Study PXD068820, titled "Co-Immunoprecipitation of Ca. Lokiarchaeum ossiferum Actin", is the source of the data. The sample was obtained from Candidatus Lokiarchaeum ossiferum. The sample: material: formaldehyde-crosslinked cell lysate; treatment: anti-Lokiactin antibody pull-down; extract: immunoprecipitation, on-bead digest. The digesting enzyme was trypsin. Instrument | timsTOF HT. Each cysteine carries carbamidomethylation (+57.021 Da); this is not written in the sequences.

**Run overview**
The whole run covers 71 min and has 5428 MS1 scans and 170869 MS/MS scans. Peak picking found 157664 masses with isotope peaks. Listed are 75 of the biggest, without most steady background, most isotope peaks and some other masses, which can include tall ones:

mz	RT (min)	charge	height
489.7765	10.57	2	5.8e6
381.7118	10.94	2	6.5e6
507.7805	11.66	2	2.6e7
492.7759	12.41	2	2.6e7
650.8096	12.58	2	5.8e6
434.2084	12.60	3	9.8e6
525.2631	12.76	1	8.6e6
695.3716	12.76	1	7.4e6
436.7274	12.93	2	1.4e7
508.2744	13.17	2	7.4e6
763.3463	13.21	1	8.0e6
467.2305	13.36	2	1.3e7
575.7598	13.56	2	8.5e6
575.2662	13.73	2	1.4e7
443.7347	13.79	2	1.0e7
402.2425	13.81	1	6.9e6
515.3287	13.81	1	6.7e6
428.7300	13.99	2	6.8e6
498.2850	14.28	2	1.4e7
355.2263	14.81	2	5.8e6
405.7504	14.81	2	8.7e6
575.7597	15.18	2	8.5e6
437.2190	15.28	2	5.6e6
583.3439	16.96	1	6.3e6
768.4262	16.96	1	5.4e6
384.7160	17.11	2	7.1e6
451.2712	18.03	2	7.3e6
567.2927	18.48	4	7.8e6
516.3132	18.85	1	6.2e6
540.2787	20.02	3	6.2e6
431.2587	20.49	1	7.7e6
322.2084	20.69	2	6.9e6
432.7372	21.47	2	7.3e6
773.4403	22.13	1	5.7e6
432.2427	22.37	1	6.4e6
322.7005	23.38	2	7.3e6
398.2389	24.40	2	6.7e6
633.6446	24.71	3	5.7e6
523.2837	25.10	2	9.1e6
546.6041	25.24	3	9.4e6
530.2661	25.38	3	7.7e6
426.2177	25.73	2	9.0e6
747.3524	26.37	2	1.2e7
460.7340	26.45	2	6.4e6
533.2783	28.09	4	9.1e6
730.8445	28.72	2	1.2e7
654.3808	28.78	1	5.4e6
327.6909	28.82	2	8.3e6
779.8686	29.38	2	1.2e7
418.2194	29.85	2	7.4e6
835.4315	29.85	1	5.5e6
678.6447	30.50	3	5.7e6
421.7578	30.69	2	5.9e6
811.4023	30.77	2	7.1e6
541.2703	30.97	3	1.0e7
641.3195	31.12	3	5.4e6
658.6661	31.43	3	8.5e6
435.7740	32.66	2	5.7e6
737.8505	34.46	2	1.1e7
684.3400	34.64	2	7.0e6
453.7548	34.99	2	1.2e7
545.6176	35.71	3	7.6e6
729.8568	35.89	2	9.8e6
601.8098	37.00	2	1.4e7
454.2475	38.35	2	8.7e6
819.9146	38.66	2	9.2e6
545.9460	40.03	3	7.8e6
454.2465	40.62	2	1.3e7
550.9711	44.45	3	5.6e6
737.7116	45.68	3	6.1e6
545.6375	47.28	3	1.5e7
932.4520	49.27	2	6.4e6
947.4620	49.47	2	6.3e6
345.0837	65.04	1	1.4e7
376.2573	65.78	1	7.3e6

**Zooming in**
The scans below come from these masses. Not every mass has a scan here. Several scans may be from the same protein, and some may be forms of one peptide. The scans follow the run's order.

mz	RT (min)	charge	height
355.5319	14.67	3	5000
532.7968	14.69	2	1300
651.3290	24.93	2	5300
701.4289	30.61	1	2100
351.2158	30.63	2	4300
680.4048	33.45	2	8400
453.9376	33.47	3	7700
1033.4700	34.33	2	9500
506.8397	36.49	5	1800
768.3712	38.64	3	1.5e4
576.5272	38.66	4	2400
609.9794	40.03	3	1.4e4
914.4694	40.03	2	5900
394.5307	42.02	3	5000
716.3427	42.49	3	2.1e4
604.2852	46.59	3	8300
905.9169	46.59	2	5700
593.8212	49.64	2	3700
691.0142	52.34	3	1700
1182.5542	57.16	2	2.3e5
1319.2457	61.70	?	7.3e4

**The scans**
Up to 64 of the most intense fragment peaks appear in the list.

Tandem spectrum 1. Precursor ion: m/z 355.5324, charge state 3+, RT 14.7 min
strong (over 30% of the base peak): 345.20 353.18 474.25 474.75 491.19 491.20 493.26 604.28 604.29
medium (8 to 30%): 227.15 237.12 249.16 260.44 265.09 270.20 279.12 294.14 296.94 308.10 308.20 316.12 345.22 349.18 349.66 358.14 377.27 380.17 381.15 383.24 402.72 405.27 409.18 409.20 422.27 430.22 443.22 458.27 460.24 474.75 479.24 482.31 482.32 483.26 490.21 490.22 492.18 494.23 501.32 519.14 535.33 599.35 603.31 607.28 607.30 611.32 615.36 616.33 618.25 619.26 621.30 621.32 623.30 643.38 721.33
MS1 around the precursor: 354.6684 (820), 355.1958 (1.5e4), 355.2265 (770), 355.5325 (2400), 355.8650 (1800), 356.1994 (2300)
Best hit: VQGHGQIPTK
Match confidence: good, 90%
Next best: none
Assigned peaks: 345.22 = y3; 643.38 = y6; 483.26 = y9^2+; 479.24 = b5; 607.30 = b6; 474.25 = y9-H2O^2+; 474.75 = y9-NH3^2+

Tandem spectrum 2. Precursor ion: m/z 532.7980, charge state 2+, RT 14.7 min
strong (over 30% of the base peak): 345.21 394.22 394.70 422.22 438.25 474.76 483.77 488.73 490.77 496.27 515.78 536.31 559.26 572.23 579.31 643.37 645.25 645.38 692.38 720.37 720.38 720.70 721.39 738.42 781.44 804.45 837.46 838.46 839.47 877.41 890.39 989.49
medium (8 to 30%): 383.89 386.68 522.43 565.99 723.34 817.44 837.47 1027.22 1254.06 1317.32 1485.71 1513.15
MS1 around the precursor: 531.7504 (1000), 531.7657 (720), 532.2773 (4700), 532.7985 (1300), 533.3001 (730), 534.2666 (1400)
Best hit: VQGHGQIPTK
Match confidence: good, 90%
Next best: none
Assigned peaks: 345.21 = y3; 643.37 = y6; 837.46 = y8; 422.22 = b4; 720.38 = b7; 817.44 = b8; 394.22 = a4; 692.38 = a7

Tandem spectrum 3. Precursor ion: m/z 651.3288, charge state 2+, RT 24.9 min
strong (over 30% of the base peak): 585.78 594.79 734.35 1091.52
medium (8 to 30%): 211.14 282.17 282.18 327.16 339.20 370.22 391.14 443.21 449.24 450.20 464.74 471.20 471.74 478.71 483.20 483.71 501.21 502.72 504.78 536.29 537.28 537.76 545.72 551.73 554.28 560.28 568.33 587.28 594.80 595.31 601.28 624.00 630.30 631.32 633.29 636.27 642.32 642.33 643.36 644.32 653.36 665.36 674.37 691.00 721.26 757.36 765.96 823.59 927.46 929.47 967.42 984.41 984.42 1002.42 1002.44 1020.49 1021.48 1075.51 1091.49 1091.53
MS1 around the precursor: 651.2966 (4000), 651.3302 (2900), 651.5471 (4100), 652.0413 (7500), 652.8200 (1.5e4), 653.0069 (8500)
Best hit: IPAGTQPETTMR
Match confidence: firm, 99%
Next best: none
Assigned peaks: 734.35 = y6; 1091.52 = y10; 594.79 = y11^2+; 211.14 = b2; 282.18 = b3; 339.20 = b4; 665.36 = b7; 585.78 = y11-H2O^2+; 642.33 = parent-H2O^2+; 327.16 = TQP internal

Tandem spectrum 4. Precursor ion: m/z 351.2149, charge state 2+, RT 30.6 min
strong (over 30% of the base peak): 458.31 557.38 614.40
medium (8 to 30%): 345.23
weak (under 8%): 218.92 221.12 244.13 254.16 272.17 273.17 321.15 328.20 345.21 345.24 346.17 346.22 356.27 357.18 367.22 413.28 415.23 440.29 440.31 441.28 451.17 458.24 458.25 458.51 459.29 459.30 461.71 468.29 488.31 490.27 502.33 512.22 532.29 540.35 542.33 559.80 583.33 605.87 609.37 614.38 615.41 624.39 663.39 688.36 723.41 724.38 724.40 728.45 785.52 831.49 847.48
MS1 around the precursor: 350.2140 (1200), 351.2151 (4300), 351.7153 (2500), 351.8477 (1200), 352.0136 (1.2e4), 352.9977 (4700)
Best hit: SGVLGIR
Match confidence: good, 90%
Next best: none
Assigned peaks: 345.23 = y3; 458.31 = y4; 557.38 = y5; 614.40 = y6; 244.13 = b3; 328.20 = y3-NH3; 441.28 = y4-NH3; 540.35 = y5-NH3

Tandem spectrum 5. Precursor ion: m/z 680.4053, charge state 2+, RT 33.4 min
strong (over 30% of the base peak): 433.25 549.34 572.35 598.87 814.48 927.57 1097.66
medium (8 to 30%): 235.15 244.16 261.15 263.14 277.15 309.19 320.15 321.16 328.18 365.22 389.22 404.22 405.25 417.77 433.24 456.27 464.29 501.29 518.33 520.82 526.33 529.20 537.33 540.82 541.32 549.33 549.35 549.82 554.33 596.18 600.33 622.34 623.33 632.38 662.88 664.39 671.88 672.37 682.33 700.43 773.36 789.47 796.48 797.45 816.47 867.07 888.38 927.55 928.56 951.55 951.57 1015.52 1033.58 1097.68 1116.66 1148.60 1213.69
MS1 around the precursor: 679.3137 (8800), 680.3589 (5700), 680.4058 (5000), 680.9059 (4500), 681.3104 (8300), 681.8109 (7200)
Best hit: YVGLINKPTLNK
Match confidence: firm, 99%
Next best: none
Assigned peaks: 572.35 = y5; 700.43 = y6; 814.48 = y7; 927.57 = y8; 464.29 = y8^2+; 520.82 = y9^2+; 1097.66 = y10; 549.34 = y10^2+; 598.87 = y11^2+; 263.14 = b2; 433.25 = b4; 1213.69 = b11; 554.33 = y5-H2O; 796.48 = y7-H2O; 797.45 = y7-NH3; 540.82 = y10-NH3^2+; 541.32 = b10-H2O^2+; 235.15 = a2; 405.25 = a4; 671.88 = parent-NH3^2+

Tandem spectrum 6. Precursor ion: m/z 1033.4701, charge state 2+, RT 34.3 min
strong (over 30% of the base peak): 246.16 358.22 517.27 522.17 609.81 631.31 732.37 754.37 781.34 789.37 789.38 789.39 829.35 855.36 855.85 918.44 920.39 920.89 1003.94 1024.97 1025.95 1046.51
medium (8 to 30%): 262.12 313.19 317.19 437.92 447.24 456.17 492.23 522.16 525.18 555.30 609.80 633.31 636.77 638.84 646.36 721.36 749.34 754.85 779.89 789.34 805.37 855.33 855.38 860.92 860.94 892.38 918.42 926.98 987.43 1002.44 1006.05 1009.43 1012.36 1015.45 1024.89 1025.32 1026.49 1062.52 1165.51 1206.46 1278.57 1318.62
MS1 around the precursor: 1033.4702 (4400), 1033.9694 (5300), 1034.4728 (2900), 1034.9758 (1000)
Best hit: ILMMGSDGSQQEGTNAEAAR
Match confidence: firm, 99%
Next best: none
Assigned peaks: 246.16 = y2; 317.19 = y3; 517.27 = y5; 631.31 = y6; 732.37 = y7; 789.38 = y8; 918.44 = y9; 1046.51 = y10; 1318.62 = y13; 789.34 = y16^2+; 920.39 = y18^2+; 358.22 = b3; 633.31 = b6; 805.37 = b8; 892.38 = b9; 1002.44 = b10-H2O; 1024.97 = parent-NH3^2+

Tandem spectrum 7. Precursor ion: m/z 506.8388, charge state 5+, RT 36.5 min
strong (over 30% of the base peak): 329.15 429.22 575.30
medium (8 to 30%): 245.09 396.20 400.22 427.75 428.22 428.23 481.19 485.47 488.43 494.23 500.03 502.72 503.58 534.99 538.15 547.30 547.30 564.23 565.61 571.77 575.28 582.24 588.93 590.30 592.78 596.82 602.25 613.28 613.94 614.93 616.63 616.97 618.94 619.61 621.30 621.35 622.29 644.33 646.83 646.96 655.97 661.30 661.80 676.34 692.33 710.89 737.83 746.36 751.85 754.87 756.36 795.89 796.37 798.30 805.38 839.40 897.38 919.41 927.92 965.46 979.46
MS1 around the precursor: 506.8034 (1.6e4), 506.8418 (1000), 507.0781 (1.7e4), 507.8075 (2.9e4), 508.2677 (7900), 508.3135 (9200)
Best hit: unknown

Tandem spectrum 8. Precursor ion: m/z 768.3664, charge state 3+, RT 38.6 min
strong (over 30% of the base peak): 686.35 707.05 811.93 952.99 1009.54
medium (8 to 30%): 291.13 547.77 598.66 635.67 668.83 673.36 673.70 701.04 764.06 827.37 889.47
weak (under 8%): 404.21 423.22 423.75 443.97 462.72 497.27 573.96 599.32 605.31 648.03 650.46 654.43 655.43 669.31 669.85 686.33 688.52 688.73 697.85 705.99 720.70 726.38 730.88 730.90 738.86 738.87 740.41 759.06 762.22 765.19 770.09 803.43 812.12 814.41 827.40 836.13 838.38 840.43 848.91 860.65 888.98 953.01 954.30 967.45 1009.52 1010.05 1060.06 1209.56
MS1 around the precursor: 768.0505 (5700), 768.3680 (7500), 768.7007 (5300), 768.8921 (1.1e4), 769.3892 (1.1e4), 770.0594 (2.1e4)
Best hit: RQFEEHPGILEGTEAADFEK
Match confidence: good, 90%
Next best: none
Assigned peaks: 423.22 = y3; 967.45 = y9; 1209.56 = y11; 738.87 = y14^2+; 827.37 = b6; 462.72 = b7^2+; 547.77 = b9^2+; 668.83 = b11^2+

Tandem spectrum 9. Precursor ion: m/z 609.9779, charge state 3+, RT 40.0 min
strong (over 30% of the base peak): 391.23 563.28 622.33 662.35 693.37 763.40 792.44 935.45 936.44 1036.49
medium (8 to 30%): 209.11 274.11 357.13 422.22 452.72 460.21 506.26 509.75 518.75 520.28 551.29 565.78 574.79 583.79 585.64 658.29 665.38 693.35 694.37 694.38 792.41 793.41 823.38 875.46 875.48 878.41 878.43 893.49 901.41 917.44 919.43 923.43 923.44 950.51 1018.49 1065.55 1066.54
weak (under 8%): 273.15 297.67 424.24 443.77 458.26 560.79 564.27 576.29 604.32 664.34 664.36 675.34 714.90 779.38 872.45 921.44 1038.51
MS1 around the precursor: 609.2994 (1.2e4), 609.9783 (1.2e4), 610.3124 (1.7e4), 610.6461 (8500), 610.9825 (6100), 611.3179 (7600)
Best hit: GTLAHAAAVTGDTVGDPFK
Match confidence: firm, 99%
Next best: none
Assigned peaks: 391.23 = y3; 506.26 = y4; 563.28 = y5; 662.35 = y6; 763.40 = y7; 878.43 = y8; 935.45 = y9; 1036.49 = y10; 518.75 = y10^2+; 551.29 = b6; 622.33 = b7; 693.37 = b8; 792.44 = b9; 893.49 = b10; 950.51 = b11; 1065.55 = b12; 583.79 = b13^2+; 917.44 = y9-H2O; 1018.49 = y10-H2O; 509.75 = y10-H2O^2+; 604.32 = b7-H2O; 875.46 = b10-H2O; 574.79 = b13-H2O^2+; 274.11 = TGD internal

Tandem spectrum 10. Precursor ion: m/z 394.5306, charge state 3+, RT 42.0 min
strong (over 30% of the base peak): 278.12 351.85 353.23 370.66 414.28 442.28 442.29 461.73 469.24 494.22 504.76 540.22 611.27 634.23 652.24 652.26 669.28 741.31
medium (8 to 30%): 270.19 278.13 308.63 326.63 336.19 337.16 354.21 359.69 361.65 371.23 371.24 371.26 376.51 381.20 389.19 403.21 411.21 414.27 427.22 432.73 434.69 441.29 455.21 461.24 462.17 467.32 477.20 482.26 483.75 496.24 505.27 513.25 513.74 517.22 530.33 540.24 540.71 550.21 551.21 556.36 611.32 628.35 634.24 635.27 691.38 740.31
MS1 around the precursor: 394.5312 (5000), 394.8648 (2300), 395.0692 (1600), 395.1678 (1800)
Best hit: RLTAADIIAAE with a calcium ion in place of two protons (+37.947 Da); the site is not settled
Match confidence: good, 90%
Next best: none
Assigned peaks: 403.21 = y4; 669.28 = y6; 740.31 = y7; 270.19 = b2; 371.24 = b3; 442.28 = b4; 353.23 = b3-H2O; 354.21 = b3-NH3; 414.28 = a4

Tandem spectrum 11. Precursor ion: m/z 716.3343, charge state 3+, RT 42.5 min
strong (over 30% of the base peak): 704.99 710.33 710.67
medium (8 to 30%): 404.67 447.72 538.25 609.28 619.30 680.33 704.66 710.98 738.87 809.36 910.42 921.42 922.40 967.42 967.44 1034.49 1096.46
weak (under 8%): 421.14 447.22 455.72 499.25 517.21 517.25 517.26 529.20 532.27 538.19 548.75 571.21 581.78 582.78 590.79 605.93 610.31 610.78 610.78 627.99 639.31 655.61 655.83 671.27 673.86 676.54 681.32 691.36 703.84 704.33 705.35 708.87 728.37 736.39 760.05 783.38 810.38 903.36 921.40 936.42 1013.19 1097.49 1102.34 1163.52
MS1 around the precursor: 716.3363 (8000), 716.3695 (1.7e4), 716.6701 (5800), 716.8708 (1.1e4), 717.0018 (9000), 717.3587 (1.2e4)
Relative to scan 8, this peptide measures about 156.10 Da lighter. The peaks in common include scan 8's y9 and y14^2+. Shifted by that mass, divided by the ion's charge: scan 8's b6 to 671.27 (b5 here), b11^2+ to 590.79 (b10^2+ here).
Best hit: QFEEHPGILEGTEAADFEK
Match confidence: firm, 99%
Next best: none
Assigned peaks: 538.25 = y4; 609.28 = y5; 680.33 = y6; 809.36 = y7; 910.42 = y8; 967.44 = y9; 1096.46 = y10; 548.75 = y10^2+; 738.87 = y14^2+; 671.27 = b5; 590.79 = b10^2+; 619.30 = b11^2+; 936.42 = b17^2+; 681.32 = y13-H2O^2+; 404.67 = b7-NH3^2+; 921.40 = b8-NH3; 1034.49 = b9-NH3; 517.26 = b9-H2O^2+; 1163.52 = b10-NH3; 581.78 = b10-H2O^2+; 610.78 = b11-NH3^2+; 710.33 = parent-H2O^3+; 710.67 = parent-NH3^3+

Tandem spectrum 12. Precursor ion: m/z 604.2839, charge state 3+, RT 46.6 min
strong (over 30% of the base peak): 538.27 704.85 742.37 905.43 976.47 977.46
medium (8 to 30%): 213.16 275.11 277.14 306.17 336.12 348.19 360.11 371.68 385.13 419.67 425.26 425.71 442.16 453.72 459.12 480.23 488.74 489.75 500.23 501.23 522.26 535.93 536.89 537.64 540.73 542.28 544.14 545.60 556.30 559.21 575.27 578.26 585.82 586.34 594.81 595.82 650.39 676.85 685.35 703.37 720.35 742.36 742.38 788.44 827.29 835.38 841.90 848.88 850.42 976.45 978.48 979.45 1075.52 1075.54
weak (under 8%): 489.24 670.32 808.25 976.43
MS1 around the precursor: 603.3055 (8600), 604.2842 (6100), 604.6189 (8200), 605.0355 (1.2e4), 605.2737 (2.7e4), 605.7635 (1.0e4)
Best hit: EGTDGYIVAYGEMLHR
Match confidence: firm, 99%
Next best: none
Assigned peaks: 425.26 = y3; 556.30 = y4; 685.35 = y5; 742.37 = y6; 371.68 = y6^2+; 905.43 = y7; 976.47 = y8; 488.74 = y8^2+; 1075.54 = y9; 538.27 = y9^2+; 594.81 = y10^2+; 704.85 = y12^2+; 835.38 = b8; 385.13 = b4-H2O; 442.16 = b5-H2O; 336.12 = DGY internal

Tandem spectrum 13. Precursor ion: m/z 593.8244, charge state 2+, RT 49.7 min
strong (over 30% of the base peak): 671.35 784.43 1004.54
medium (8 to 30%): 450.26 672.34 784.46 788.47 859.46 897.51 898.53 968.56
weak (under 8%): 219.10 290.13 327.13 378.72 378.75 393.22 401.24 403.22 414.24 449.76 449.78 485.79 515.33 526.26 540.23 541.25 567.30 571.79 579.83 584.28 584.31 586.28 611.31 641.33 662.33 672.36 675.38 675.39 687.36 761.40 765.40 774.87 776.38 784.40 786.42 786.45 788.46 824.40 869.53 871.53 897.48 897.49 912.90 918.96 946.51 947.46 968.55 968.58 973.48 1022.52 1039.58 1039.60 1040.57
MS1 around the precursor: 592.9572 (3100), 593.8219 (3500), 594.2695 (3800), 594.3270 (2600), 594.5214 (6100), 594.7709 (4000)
Best hit: [+43.0058]-RLTAADIIAAE
Match confidence: good, 85%
Next best: none
Assigned peaks: 219.10 = y2; 290.13 = y3; 403.22 = y4; 414.24 = b3; 671.35 = b6; 784.43 = b7; 897.51 = b8; 968.55 = b9; 1039.58 = b10

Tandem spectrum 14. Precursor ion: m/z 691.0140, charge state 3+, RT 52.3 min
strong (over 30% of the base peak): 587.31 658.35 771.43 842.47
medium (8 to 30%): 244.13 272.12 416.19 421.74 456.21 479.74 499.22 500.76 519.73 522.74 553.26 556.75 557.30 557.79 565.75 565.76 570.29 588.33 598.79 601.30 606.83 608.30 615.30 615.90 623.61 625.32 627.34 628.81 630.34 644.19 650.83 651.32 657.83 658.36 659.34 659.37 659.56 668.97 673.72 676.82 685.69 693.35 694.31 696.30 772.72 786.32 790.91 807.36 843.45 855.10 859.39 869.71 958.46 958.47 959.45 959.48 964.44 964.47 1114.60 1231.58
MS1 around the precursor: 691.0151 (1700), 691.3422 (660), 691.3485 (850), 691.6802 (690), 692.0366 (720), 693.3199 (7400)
Best hit: LGHMWSFVN[+0.9840]GVALANPTQK
Match confidence: good, 85%
Next best: none
Assigned peaks: 587.31 = y5; 658.35 = y6; 771.43 = y7; 842.47 = y8; 421.74 = y8^2+; 557.30 = y11^2+; 606.83 = y12^2+; 859.39 = b7; 958.46 = b8; 479.74 = b8^2+; 565.75 = b10^2+; 615.30 = b11^2+; 570.29 = y5-NH3; 694.31 = b6-H2O; 556.75 = b10-H2O^2+; 272.12 = VN[+0.9840]G internal; 557.79 = y11^2+ iso1

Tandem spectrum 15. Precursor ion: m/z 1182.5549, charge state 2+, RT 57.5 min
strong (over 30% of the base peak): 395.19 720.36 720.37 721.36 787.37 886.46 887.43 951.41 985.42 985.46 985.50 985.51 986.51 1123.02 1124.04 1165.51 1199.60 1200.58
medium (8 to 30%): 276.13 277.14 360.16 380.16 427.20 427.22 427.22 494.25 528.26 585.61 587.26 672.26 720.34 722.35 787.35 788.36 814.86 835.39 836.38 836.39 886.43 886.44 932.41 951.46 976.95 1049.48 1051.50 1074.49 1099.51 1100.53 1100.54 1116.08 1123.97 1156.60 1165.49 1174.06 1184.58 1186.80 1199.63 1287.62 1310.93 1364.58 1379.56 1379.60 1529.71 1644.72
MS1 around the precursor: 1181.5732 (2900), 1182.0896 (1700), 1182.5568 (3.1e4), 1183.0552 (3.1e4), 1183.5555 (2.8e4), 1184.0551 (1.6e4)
Best hit: TPEVTCVVVDVSQDDPEVQFT
Match confidence: firm, 99%
Next best: none
Assigned peaks: 395.19 = y3; 720.36 = y6; 835.39 = y7; 1165.51 = y10; 1379.60 = y12; 427.22 = b4; 528.26 = b5; 787.37 = b7; 886.43 = b8; 985.50 = b9; 1100.53 = b10; 1199.60 = b11; 1529.71 = b14; 1644.72 = b15; 932.41 = y8-H2O; 1174.06 = parent-NH3^2+

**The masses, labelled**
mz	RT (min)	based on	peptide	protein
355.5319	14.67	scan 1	VQGHGQIPTK	Chaperone protein DnaJ (A0ABY6HNV9)
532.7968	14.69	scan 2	VQGHGQIPTK	Chaperone protein DnaJ (A0ABY6HNV9)
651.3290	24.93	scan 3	IPAGTQPETTMR	Chaperone protein DnaJ (A0ABY6HNV9)
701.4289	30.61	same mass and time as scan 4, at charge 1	SGVLGIR	rps3
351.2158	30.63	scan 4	SGVLGIR	rps3
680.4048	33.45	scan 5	YVGLINKPTLNK	1-deoxy-D-xylulose-5-phosphate synthase (A0ABY6HWR4)
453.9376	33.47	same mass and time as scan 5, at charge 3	YVGLINKPTLNK	1-deoxy-D-xylulose-5-phosphate synthase (A0ABY6HWR4)
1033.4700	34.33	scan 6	ILMMGSDGSQQEGTNAEAAR	1-deoxy-D-xylulose-5-phosphate synthase (A0ABY6HWR4)
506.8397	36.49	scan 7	no label	-
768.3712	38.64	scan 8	RQFEEHPGILEGTEAADFEK	hppA
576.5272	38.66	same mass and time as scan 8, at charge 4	RQFEEHPGILEGTEAADFEK	hppA
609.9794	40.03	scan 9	GTLAHAAAVTGDTVGDPFK	hppA
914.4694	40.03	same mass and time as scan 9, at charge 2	GTLAHAAAVTGDTVGDPFK	hppA
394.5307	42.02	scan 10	RLTAADIIAAE and a calcium ion in place of two protons (+37.947 Da), position not fixed by the fragments	Transcription factor CBF/NF-Y/archaeal histone domain-containing protein (A0ABY6HSR9)
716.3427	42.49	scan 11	QFEEHPGILEGTEAADFEK	hppA
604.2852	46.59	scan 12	EGTDGYIVAYGEMLHR	1-deoxy-D-xylulose-5-phosphate synthase (A0ABY6HWR4)
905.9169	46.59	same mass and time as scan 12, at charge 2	EGTDGYIVAYGEMLHR	1-deoxy-D-xylulose-5-phosphate synthase (A0ABY6HWR4)
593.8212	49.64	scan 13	[+43.0058]-RLTAADIIAAE	Transcription factor CBF/NF-Y/archaeal histone domain-containing protein (A0ABY6HSR9)
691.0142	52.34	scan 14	LGHMWSFVN[+0.9840]GVALANPTQK	1-deoxy-D-xylulose-5-phosphate synthase (A0ABY6HWR4)
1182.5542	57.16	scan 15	TPEVTCVVVDVSQDDPEVQFT	-
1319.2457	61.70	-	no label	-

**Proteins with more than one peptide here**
- Scans 1, 2 and 3: 2 peptides of Chaperone protein DnaJ (NEF87_001380, A0ABY6HNV9). These scans cover residues 239-248 and 304-315 of its 363 residues.
- Scans 5, 6, 12 and 14: 4 peptides of 1-deoxy-D-xylulose-5-phosphate synthase (NEF87_004248, A0ABY6HWR4). These scans cover residues 143-181, 518-533 and 547-558 of its 655 residues.
- Scans 8, 9 and 11: 3 peptides of K(+)-insensitive pyrophosphate-energized proton pump (hppA, A0ABY6HLR5). These scans cover residues 563-582 and 659-677 of its 719 residues.